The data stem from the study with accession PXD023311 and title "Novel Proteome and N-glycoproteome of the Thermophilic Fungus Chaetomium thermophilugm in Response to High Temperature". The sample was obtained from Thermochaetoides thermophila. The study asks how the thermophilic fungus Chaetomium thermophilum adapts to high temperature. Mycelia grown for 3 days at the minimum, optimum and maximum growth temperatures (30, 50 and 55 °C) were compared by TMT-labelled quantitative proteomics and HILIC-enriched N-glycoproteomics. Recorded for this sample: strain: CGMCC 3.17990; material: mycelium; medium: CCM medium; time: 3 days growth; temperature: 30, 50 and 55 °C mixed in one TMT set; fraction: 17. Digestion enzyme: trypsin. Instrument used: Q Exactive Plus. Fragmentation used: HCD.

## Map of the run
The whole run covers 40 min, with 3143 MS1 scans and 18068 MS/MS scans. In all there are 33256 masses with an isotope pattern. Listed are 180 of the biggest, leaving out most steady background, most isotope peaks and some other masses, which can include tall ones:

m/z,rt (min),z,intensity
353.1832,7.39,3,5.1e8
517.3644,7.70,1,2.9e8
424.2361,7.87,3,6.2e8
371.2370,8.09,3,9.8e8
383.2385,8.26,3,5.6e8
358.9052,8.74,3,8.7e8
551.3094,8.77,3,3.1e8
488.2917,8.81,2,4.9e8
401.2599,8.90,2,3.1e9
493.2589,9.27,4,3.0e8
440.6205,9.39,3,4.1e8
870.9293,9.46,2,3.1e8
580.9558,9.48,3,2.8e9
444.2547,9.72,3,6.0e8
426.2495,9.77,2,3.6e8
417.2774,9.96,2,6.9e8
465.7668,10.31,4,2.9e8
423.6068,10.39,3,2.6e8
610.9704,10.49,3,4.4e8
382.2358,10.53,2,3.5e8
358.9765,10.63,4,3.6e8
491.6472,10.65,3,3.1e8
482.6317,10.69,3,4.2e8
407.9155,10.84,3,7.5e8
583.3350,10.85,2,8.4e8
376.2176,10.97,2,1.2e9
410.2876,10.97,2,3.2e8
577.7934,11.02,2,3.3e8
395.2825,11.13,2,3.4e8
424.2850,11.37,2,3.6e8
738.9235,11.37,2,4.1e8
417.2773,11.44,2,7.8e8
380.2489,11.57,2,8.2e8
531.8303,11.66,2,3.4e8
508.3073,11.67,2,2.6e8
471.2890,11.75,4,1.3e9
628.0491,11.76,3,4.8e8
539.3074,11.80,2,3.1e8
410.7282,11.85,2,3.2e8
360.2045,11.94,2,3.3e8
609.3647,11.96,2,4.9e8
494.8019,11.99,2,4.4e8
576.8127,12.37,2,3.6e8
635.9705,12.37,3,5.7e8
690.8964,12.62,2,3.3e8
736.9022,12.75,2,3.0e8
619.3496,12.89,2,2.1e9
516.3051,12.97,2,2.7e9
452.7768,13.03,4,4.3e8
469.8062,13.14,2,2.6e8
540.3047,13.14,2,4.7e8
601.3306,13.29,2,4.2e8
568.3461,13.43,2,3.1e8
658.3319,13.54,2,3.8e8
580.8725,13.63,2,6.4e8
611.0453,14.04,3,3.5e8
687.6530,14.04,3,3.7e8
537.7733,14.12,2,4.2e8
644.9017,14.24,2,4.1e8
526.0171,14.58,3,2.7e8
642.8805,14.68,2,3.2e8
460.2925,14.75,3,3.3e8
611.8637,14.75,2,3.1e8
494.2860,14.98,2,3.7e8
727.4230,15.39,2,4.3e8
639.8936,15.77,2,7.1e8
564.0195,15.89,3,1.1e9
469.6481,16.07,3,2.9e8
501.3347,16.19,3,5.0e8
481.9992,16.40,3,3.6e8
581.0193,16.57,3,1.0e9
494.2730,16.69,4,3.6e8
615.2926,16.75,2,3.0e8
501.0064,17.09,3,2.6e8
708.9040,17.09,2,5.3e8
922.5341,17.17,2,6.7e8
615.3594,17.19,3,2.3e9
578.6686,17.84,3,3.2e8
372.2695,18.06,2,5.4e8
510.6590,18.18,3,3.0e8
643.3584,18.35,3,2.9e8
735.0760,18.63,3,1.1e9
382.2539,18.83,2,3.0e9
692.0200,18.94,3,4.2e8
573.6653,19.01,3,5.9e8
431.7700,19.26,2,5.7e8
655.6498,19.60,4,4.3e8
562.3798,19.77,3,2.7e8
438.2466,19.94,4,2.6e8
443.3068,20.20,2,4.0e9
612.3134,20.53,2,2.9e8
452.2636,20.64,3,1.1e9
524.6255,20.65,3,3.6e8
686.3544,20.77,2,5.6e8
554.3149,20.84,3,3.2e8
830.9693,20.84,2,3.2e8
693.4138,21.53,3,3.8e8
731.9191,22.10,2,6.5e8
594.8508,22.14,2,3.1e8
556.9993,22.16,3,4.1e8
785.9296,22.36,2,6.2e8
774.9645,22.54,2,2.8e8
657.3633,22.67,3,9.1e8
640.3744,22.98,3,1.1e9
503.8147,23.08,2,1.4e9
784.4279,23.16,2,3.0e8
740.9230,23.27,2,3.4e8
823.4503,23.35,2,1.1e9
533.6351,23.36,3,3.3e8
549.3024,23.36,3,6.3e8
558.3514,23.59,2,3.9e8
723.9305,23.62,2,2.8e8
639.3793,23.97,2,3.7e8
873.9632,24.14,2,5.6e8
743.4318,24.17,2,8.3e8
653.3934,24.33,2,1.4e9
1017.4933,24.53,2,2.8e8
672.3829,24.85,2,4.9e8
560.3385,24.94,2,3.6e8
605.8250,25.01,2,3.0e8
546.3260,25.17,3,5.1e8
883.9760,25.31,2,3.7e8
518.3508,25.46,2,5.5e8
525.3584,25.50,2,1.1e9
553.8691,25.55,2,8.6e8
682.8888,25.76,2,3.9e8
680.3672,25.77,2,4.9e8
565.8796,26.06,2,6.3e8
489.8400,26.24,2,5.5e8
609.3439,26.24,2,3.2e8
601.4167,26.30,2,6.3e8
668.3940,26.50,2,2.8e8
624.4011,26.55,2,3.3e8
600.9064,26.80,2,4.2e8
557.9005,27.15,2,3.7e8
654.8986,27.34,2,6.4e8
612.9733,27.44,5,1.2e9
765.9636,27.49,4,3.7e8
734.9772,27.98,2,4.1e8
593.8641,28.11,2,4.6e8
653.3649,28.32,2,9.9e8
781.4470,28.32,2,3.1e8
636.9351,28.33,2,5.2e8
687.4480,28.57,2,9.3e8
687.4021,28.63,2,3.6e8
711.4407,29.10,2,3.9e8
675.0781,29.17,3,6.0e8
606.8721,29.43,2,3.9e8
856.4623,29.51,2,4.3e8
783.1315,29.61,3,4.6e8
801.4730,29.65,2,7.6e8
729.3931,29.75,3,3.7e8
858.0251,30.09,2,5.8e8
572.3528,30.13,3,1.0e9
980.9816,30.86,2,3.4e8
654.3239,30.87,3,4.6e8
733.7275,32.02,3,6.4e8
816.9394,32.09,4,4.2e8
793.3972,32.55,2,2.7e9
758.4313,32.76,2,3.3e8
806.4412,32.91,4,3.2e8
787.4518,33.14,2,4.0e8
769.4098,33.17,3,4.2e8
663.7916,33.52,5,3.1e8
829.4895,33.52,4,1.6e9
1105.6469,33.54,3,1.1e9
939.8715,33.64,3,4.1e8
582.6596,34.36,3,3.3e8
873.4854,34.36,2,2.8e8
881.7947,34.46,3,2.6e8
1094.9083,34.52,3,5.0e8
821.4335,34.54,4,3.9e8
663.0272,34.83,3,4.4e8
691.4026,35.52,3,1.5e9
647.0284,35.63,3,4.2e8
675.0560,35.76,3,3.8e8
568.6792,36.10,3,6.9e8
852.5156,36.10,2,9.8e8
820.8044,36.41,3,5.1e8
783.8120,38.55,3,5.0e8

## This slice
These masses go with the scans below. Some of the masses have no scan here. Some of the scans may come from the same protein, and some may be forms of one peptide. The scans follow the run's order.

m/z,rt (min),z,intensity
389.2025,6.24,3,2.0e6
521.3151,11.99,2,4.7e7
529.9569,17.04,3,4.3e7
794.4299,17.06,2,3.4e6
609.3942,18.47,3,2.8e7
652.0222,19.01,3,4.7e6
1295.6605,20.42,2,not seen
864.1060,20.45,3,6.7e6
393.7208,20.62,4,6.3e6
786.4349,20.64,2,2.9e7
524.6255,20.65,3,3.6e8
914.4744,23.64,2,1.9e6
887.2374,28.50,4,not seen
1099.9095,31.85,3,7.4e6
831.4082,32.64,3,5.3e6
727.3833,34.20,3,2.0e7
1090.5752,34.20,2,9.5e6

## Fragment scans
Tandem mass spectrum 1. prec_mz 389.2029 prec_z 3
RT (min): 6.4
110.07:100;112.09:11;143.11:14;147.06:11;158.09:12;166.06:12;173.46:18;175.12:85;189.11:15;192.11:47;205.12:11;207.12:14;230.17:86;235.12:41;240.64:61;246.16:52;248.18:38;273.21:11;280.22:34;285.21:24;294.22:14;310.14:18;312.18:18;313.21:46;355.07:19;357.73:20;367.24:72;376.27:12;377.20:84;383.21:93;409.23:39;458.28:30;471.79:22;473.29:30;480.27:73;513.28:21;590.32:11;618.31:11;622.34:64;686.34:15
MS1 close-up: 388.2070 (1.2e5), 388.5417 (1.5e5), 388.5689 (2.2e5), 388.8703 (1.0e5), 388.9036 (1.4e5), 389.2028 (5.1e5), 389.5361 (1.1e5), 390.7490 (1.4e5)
Candidate peptides:
- (tmt)-M(ox)PPDPHAR (98%)
Protein: Small ribosomal subunit protein uS5m (CTHT_0005690, G0RY75, Chaetomium thermophilum)
Ions assigned: y1 at 175.12, y2 at 246.16, y3 at 383.21, y3++ at 192.11, y4 at 480.27, y4++ at 240.64, b1 at 377.20, b4 at 686.34, y1-NH3 at 158.09, b4-CH4SO at 622.34, internal PH-CO at 207.12, internal PH at 235.12, internal PPD at 310.14, imm(H) at 110.07, imm(R-NH3) at 112.09, cleaved tag at 230.17

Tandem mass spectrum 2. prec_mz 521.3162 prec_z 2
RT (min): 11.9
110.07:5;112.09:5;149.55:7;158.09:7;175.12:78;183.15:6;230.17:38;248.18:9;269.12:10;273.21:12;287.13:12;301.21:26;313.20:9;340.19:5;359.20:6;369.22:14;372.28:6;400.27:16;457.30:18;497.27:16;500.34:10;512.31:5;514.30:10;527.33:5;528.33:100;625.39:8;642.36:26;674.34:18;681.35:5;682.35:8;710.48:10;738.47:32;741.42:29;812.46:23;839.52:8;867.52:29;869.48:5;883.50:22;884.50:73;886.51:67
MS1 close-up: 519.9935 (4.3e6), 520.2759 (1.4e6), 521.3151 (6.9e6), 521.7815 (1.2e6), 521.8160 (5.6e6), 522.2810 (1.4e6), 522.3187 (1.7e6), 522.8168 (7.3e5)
Candidate peptides:
- (tmt)-AVGAPIER (99%)
Protein: Citrate synthase (CTHT_0008530, G0S029, Chaetomium thermophilum)
Ions assigned: y1 at 175.12, y4 at 514.30, y6 at 642.36, y7 at 741.42, b1 at 301.21, b2 at 400.27, b3 at 457.30, b4 at 528.33, b5 at 625.39, b6 at 738.47, b7 at 867.52, y1-NH3 at 158.09, y2-NH3 at 287.13, y4-NH3 at 497.27, a1 at 273.21, a2 at 372.28, a4 at 500.34, a6 at 710.48, a7 at 839.52, prec-H2O++ at 512.31, internal PIE at 340.19, imm(R-NH3) at 112.09, cleaved tag at 230.17

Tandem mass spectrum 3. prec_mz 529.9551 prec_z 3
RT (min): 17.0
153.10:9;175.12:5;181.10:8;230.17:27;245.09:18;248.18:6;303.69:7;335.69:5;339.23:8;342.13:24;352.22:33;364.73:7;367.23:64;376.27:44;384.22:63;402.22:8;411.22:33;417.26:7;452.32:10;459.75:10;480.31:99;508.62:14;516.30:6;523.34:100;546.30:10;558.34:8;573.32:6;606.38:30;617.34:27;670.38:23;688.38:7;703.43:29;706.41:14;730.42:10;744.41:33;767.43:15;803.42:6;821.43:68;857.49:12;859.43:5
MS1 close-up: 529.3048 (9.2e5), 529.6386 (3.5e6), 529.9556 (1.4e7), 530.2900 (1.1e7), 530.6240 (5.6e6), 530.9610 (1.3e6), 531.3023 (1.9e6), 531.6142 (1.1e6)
Candidate peptides:
- (tmt)-HLPEDPM(ox)FK(tmt) (99%)
Protein: Citrate synthase (CTHT_0008530, G0S029, Chaetomium thermophilum)
Ions assigned: y1 at 376.27, y2 at 523.34, y3 at 670.38, y3++ at 335.69, y4 at 767.43, y4++ at 384.22, b1 at 367.23, b2 at 480.31, b4 at 706.41, b5 at 821.43, b5++ at 411.22, b6++ at 459.75, y3-CH4SO at 606.38, y3-CH4SO++ at 303.69, y4-CH4SO at 703.43, y4-CH4SO++ at 352.22, b5-H2O at 803.42, b5-H2O++ at 402.22, a1 at 339.23, a2 at 452.32, prec-CH4SO+++ at 508.62, internal PM(ox) at 245.09, internal PED at 342.13, cleaved tag at 230.17

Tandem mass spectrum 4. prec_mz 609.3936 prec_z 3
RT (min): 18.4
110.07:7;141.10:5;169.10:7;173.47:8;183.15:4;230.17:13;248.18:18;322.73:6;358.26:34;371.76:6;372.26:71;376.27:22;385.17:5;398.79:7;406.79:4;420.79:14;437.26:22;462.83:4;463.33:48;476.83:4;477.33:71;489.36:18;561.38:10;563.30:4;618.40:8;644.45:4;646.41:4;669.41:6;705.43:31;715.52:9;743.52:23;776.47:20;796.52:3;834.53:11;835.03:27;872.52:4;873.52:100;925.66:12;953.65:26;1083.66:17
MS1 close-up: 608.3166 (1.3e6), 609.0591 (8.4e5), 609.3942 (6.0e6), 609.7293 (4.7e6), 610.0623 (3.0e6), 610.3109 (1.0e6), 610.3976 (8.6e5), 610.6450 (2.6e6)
Candidate peptides:
- (tmt)-K(tmt)GVPIPASEIK(tmt) (99%)
Protein: Uncharacterized protein (CTHT_0046820, G0S9R2, Chaetomium thermophilum)
Ions assigned: y1 at 376.27, y2 at 489.36, y3 at 618.40, y4 at 705.43, y5 at 776.47, y6 at 873.52, y6++ at 437.26, y8 at 1083.66, b2 at 644.45, b2++ at 322.73, b3 at 743.52, b3++ at 372.26, b4++ at 420.79, b5 at 953.65, b5++ at 477.33, b7++ at 561.38, b9++ at 669.41, y1-H2O at 358.26, a3 at 715.52, a5 at 925.66, internal PA-CO at 141.10, internal PA at 169.10, internal PASE at 385.17, cleaved tag at 230.17

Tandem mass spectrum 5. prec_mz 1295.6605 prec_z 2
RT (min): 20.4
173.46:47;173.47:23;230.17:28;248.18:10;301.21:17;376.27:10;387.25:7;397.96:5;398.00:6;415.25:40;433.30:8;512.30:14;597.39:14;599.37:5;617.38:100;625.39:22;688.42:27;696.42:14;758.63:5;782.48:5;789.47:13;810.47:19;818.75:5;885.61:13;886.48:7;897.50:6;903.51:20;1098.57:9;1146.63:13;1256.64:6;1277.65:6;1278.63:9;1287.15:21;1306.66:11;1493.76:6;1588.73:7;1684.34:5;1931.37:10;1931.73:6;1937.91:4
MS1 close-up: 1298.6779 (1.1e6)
Candidate peptides:
- (tmt)-ANPIANSSNWC(cam)GSVNTAPSGK(tmt) (99%)
Protein: Uncharacterized protein (CTHT_0046820, G0S9R2, Chaetomium thermophilum)
Ions assigned: y1 at 376.27, y2 at 433.30, y4 at 617.38, y5 at 688.42, y6 at 789.47, y7 at 903.51, y10 at 1146.63, y11 at 1306.66, b1 at 301.21, b2 at 415.25, b3 at 512.30, b4 at 625.39, b5 at 696.42, b6 at 810.47, b7 at 897.50, b9 at 1098.57, b13 at 1588.73, y4-H2O at 599.37, y7-NH3 at 886.48, a2 at 387.25, a4 at 597.39, prec-NH3++ at 1287.15, cleaved tag at 230.17

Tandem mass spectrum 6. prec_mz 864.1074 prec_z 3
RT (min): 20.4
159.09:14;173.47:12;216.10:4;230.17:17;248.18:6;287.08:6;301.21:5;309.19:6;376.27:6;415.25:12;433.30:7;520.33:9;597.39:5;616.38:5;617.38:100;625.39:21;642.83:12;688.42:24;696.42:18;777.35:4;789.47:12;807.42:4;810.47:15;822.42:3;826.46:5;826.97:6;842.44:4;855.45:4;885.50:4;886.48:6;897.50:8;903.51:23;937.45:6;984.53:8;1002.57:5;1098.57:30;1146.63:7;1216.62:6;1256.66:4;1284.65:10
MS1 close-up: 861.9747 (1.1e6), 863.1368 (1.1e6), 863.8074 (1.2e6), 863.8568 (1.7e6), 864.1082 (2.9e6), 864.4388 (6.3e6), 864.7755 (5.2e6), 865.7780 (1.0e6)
Same neutral mass as scan 5, in a different charge state and at about the same time. The peaks in common include that scan's b9, y1, y2, y4, y5, y6, y7 and y10.
Candidate peptides:
- (tmt)-ANPIANSSNWC(cam)GSVNTAPSGK(tmt) (99%)
Protein: Uncharacterized protein (CTHT_0046820, G0S9R2, Chaetomium thermophilum)
Ions assigned: y1 at 376.27, y2 at 433.30, y3 at 520.33, y4 at 617.38, y4++ at 309.19, y5 at 688.42, y6 at 789.47, y7 at 903.51, y8 at 1002.57, y10 at 1146.63, b1 at 301.21, b2 at 415.25, b4 at 625.39, b5 at 696.42, b6 at 810.47, b7 at 897.50, b8 at 984.53, b9 at 1098.57, b10 at 1284.65, y7-H2O at 885.50, y7-NH3 at 886.48, a4 at 597.39, a10 at 1256.66, internal NT at 216.10, imm(W) at 159.09, cleaved tag at 230.17

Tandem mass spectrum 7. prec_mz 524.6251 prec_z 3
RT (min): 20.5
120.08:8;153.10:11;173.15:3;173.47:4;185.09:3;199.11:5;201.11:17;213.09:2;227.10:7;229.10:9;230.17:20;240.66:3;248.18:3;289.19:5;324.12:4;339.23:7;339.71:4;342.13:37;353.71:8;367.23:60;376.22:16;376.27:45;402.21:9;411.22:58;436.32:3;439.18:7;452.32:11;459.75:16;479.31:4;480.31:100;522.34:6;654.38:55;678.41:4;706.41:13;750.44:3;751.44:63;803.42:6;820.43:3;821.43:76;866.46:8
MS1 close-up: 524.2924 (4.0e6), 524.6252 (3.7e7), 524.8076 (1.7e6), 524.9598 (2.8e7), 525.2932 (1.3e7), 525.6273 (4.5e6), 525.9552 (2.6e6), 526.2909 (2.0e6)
Compared with scan 3, this peptide measures about 15.99 Da lighter. Shared peaks include scan 3's b1, b2, b4, b5, b5++, b6++ and y1. Shifted by that mass, divided by the ion's charge: scan 3's y3 to 654.38, y4 to 751.44, y4++ to 376.22.
Candidate peptides:
- (tmt)-HLPEDPMFK(tmt) (99%)
Protein: Citrate synthase (CTHT_0008530, G0S029, Chaetomium thermophilum)
Ions assigned: y1 at 376.27, y3 at 654.38, y4 at 751.44, y4++ at 376.22, y5 at 866.46, b1 at 367.23, b2 at 480.31, b2++ at 240.66, b3++ at 289.19, b4 at 706.41, b4++ at 353.71, b5 at 821.43, b5++ at 411.22, b6++ at 459.75, b5-H2O at 803.42, b5-H2O++ at 402.21, a1 at 339.23, a2 at 452.32, a4 at 678.41, internal DP-CO at 185.09, internal PE-CO at 199.11, internal PM-CO at 201.11, internal DP at 213.09, internal PE at 227.10, internal PM at 229.10, internal PED-H2O at 324.12, internal PED at 342.13, internal PEDP at 439.18, imm(F) at 120.08, cleaved tag at 230.17

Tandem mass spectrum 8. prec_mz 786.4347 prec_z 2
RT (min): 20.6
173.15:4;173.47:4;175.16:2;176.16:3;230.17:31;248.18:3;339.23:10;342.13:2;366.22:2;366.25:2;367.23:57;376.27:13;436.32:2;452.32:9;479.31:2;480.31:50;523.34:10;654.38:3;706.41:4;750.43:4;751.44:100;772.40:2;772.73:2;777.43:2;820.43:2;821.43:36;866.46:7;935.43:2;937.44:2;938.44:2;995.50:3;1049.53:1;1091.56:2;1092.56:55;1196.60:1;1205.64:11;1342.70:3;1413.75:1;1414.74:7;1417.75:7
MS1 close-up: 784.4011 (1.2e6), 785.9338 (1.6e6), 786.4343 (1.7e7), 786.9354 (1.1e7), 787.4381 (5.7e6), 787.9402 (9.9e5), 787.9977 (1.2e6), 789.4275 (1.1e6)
Same neutral mass as scan 7, at another charge and at about the same time. Recurring here: scan 7's b1, b2, b4, b5, y1, y3, y4 and y5.
Candidate peptides:
- (tmt)-HLPEDPMFK(tmt) (99%)
Protein: Citrate synthase (CTHT_0008530, G0S029, Chaetomium thermophilum)
Ions assigned: y1 at 376.27, y2 at 523.34, y3 at 654.38, y4 at 751.44, y5 at 866.46, y6 at 995.50, y7 at 1092.56, y8 at 1205.64, b1 at 367.23, b2 at 480.31, b4 at 706.41, b5 at 821.43, b7 at 1049.53, b8 at 1196.60, a1 at 339.23, a2 at 452.32, prec-H2O++ at 777.43, internal PED at 342.13, cleaved tag at 230.17

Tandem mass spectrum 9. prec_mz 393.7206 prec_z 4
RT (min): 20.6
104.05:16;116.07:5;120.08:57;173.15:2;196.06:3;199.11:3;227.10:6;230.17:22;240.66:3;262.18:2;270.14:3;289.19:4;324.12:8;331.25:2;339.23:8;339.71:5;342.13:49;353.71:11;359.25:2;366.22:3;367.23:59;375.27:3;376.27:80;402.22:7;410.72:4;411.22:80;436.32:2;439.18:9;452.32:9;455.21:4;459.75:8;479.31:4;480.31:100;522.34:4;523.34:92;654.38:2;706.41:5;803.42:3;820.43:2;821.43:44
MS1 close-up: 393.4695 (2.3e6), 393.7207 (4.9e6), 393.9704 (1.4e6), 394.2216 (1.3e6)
Same neutral mass as scan 7, in a different charge state and at about the same time. Shared peaks include scan 7's b3++, b4, b4++, b5, b5++, b6++, y1 and y3.
Candidate peptides:
- (tmt)-HLPEDPMFK(tmt) (99%)
Protein: Citrate synthase (CTHT_0008530, G0S029, Chaetomium thermophilum)
Ions assigned: y1 at 376.27, y2 at 523.34, y2++ at 262.18, y3 at 654.38, b1 at 367.23, b2 at 480.31, b2++ at 240.66, b3++ at 289.19, b4 at 706.41, b4++ at 353.71, b5 at 821.43, b5++ at 411.22, b6++ at 459.75, y1-NH3 at 359.25, b5-H2O at 803.42, b5-H2O++ at 402.22, a1 at 339.23, a2 at 452.32, internal PE-CO at 199.11, internal PE at 227.10, internal PED-H2O at 324.12, internal PED at 342.13, internal PEDP at 439.18, internal LPED at 455.21, imm(M) at 104.05, imm(F) at 120.08, cleaved tag at 230.17

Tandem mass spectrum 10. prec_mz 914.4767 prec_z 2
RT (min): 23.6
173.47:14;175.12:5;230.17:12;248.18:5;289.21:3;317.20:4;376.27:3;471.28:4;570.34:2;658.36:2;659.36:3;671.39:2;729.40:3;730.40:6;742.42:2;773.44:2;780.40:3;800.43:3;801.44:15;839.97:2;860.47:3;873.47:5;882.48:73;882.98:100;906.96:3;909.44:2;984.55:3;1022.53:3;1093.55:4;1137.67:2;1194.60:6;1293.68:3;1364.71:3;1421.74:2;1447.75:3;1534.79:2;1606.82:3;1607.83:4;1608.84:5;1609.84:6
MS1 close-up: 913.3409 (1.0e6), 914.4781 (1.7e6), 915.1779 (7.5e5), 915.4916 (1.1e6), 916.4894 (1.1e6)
Candidate peptides:
- (tmt)-SM(ox)AVTALEQTSAFAR (90%)
Protein: Citrate synthase (CTHT_0008530, G0S029, Chaetomium thermophilum)
Ions assigned: y1 at 175.12, y7 at 780.40, y8 at 909.44, y9 at 1022.53, y10 at 1093.55, y11 at 1194.60, y12 at 1293.68, b1 at 317.20, b11 at 1364.71, y14-CH4SO at 1447.75, b3-CH4SO at 471.28, b4-CH4SO at 570.34, b5-CH4SO at 671.39, b6-CH4SO at 742.42, b8-CH4SO at 984.55, a1 at 289.21, prec-CH4SO++ at 882.48, cleaved tag at 230.17, prec-CH4SO++ isotope at 882.98

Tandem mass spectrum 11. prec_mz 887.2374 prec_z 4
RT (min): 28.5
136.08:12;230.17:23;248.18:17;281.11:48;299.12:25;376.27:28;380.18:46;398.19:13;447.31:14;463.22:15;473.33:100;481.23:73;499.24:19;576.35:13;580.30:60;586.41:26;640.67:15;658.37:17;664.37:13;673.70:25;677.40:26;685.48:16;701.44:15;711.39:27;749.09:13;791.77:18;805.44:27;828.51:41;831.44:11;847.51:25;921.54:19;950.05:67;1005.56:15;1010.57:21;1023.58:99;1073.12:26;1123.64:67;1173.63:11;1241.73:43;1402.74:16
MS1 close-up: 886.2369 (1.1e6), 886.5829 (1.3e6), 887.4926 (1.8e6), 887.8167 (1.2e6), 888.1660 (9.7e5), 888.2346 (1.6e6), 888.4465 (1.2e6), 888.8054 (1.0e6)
Candidate peptides:
- (tmt)-TK(tmt)NPWPNVDAH(cam)SGVLLQYYGLTEAK(tmt) (30%)
- (tmt)-TK(tmt)NPWPNVD(cam)AHSGVLLQYYGLTEAK(tmt) (5%)
- something unlisted (65%)
Positional isomers that this scan does not fully resolve.
Protein: Citrate synthase (CTHT_0008530, G0S029, Chaetomium thermophilum), if the peptide is right
Ions assigned for the leading candidate: y1 at 376.27, y2 at 447.31, y3 at 576.35, y4 at 677.40, y6 at 847.51, y7 at 1010.57, y8 at 1173.63, b13+++ at 640.67, b14+++ at 673.70, b15+++ at 711.39, b16+++ at 749.09, b17+++ at 791.77, imm(Y) at 136.08, cleaved tag at 230.17

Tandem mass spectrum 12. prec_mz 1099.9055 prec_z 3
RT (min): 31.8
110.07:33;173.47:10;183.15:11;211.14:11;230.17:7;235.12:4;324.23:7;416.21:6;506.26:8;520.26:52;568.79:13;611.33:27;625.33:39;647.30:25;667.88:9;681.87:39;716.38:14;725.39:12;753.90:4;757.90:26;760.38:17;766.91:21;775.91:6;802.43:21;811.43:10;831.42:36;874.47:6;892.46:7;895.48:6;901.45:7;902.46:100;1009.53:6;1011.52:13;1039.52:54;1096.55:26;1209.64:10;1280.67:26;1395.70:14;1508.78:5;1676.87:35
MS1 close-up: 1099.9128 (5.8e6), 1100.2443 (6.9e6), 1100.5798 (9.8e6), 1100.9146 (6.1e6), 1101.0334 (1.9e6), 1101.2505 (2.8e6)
Candidate peptides:
- (tmt)-AC(cam)ADIAAHPILSTAPAIDAIFGSQGGQFLR (45%)
- (tmt)-AC(cam)ADIAAHPILSTAPAIDAIGFSQGGQFLR (30%)
- something unlisted (25%)
The order of two neighbouring residues is in doubt.
Ions assigned for the leading candidate: y8 at 892.46, y10 at 1096.55, y11 at 1209.64, y12 at 1280.67, y13 at 1395.70, y14 at 1508.78, y16 at 1676.87, y17++ at 874.47, b4 at 647.30, b5 at 760.38, b6 at 831.42, b7 at 902.46, b8 at 1039.52, b8++ at 520.26, b9++ at 568.79, b10++ at 625.33, b11++ at 681.87, b12++ at 725.39, b13++ at 775.91, b14++ at 811.43, b16++ at 895.48, b18++ at 1009.53, b12-H2O++ at 716.38, b13-H2O++ at 766.91, b14-H2O++ at 802.43, a8 at 1011.52, internal PI-CO at 183.15, internal PI at 211.14, internal HP at 235.12, internal PIL at 324.23, imm(H) at 110.07, cleaved tag at 230.17

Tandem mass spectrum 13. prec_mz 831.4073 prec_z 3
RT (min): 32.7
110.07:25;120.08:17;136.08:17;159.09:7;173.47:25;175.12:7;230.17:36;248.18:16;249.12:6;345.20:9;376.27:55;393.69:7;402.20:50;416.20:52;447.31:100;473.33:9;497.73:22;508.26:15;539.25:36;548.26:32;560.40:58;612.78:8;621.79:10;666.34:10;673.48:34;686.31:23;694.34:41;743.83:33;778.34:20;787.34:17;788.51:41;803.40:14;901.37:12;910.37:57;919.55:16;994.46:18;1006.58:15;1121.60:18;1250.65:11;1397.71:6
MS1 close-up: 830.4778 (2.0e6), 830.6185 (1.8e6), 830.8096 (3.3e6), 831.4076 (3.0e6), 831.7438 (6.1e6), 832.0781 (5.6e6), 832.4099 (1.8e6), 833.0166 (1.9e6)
Candidate peptides:
- (tmt)-DYWHYTFEDSMDLIAK(tmt) (99%)
Protein: Citrate synthase (CTHT_0008530, G0S029, Chaetomium thermophilum)
Ions assigned: y1 at 376.27, y2 at 447.31, y3 at 560.40, y4 at 673.48, y5 at 788.51, y6 at 919.55, y7 at 1006.58, y8 at 1121.60, y9 at 1250.65, y10 at 1397.71, b1 at 345.20, b2 at 508.26, b3 at 694.34, b4++ at 416.20, b5 at 994.46, b5++ at 497.73, b6++ at 548.26, b7++ at 621.79, b8++ at 686.31, b9++ at 743.83, b10++ at 787.34, b12++ at 910.37, b6-H2O++ at 539.25, b7-H2O++ at 612.78, b10-H2O++ at 778.34, b12-H2O++ at 901.37, a3 at 666.34, internal TF at 249.12, imm(H) at 110.07, imm(F) at 120.08, imm(Y) at 136.08, imm(W) at 159.09, cleaved tag at 230.17

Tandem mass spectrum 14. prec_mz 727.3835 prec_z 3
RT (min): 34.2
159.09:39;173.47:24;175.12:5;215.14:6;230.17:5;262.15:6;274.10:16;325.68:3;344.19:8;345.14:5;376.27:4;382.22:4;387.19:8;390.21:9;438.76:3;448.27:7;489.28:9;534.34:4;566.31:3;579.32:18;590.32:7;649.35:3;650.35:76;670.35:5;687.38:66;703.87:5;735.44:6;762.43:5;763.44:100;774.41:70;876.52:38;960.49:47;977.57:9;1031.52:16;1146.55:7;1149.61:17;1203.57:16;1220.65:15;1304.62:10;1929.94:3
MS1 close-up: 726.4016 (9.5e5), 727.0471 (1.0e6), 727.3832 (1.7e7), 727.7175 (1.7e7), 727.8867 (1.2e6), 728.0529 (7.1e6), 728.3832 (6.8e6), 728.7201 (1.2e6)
Candidate peptides:
- (tmt)-FAMAILTGDAWSPTVQSR (99%)
Protein: Palmitoyl-protein thioesterase 1 (CTHT_0037260, G0S7W8, Chaetomium thermophilum)
Ions assigned: y1 at 175.12, y2 at 262.15, y3 at 390.21, y5 at 590.32, y6 at 687.38, y6++ at 344.19, y7 at 774.41, y8 at 960.49, y9 at 1031.52, y10 at 1146.55, y11 at 1203.57, y12 at 1304.62, b2 at 448.27, b3 at 579.32, b4 at 650.35, b5 at 763.44, b6 at 876.52, b7 at 977.57, b9 at 1149.61, b10 at 1220.65, y6-NH3 at 670.35, a5 at 735.44, internal LT at 215.14, internal TGD at 274.10, internal TGDA at 345.14, internal LTGD at 387.19, imm(W) at 159.09, cleaved tag at 230.17

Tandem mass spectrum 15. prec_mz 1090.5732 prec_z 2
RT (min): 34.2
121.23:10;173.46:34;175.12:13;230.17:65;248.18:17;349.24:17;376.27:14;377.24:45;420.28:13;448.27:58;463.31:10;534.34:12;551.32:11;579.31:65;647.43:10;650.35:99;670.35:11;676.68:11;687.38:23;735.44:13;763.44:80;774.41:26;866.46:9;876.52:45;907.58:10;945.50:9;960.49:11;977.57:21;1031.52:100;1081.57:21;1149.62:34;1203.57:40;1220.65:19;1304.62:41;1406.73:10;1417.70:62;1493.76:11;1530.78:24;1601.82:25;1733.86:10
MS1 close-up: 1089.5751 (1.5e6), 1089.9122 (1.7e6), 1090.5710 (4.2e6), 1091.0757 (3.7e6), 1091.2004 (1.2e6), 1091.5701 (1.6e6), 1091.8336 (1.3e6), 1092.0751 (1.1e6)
Same neutral mass as scan 14, in a different charge state and at about the same time. The peaks in common include scan 14's b10, y1, y6, y7, y8, y9, y11 and y12.
Candidate peptides:
- (tmt)-FAMAILTGDAWSPTVQSR (99%)
Protein: Palmitoyl-protein thioesterase 1 (CTHT_0037260, G0S7W8, Chaetomium thermophilum)
Ions assigned: y1 at 175.12, y6 at 687.38, y7 at 774.41, y8 at 960.49, y9 at 1031.52, y11 at 1203.57, y12 at 1304.62, y13 at 1417.70, y14 at 1530.78, y15 at 1601.82, b1 at 377.24, b2 at 448.27, b3 at 579.31, b4 at 650.35, b5 at 763.44, b6 at 876.52, b7 at 977.57, b9 at 1149.62, b10 at 1220.65, b11 at 1406.73, b12 at 1493.76, y6-NH3 at 670.35, a1 at 349.24, a2 at 420.28, a3 at 551.32, a5 at 735.44, prec-H2O++ at 1081.57, cleaved tag at 230.17

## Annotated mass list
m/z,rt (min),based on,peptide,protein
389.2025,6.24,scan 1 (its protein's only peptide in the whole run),(tmt)-M(ox)PPDPHAR,Small ribosomal subunit protein uS5m (G0RY75) (rests on one peptide)
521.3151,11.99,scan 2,(tmt)-AVGAPIER,Citrate synthase (G0S029)
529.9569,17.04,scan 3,(tmt)-HLPEDPM(ox)FK(tmt),Citrate synthase (G0S029)
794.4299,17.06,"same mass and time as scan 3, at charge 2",(tmt)-HLPEDPM(ox)FK(tmt),Citrate synthase (G0S029)
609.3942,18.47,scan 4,(tmt)-K(tmt)GVPIPASEIK(tmt),Uncharacterized protein (G0S9R2)
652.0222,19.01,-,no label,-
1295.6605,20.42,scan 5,(tmt)-ANPIANSSNWC(cam)GSVNTAPSGK(tmt),Uncharacterized protein (G0S9R2)
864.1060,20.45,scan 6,(tmt)-ANPIANSSNWC(cam)GSVNTAPSGK(tmt),Uncharacterized protein (G0S9R2)
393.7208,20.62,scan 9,(tmt)-HLPEDPMFK(tmt),Citrate synthase (G0S029)
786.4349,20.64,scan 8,(tmt)-HLPEDPMFK(tmt),Citrate synthase (G0S029)
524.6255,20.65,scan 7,(tmt)-HLPEDPMFK(tmt),Citrate synthase (G0S029)
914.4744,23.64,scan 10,(tmt)-SM(ox)AVTALEQTSAFAR,Citrate synthase (G0S029)
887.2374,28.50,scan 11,(tmt)-TK(tmt)NPWPNVDAH(cam)SGVLLQYYGLTEAK(tmt) (only a guess),"Citrate synthase (G0S029), if the peptide is right"
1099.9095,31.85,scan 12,(tmt)-AC(cam)ADIAAHPILSTAPAIDAIFGSQGGQFLR (only a guess),-
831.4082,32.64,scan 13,(tmt)-DYWHYTFEDSMDLIAK(tmt),Citrate synthase (G0S029)
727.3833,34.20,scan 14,(tmt)-FAMAILTGDAWSPTVQSR,Palmitoyl-protein thioesterase 1 (G0S7W8)
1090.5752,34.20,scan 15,(tmt)-FAMAILTGDAWSPTVQSR,Palmitoyl-protein thioesterase 1 (G0S7W8)

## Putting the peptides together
- Scans 2, 3, 7, 8, 9, 10 and 13: 4 peptides of Citrate synthase (CTHT_0008530, G0S029, Chaetomium thermophilum). These scans cover residues 178-192, 202-217, 376-384 and 450-457 of its 473 residues. Scan 11 may belong here too.
- Scans 4, 5 and 6: 2 peptides of Uncharacterized protein (CTHT_0046820, G0S9R2, Chaetomium thermophilum). These scans cover residues 50-60 and 83-103 of its 259 residues.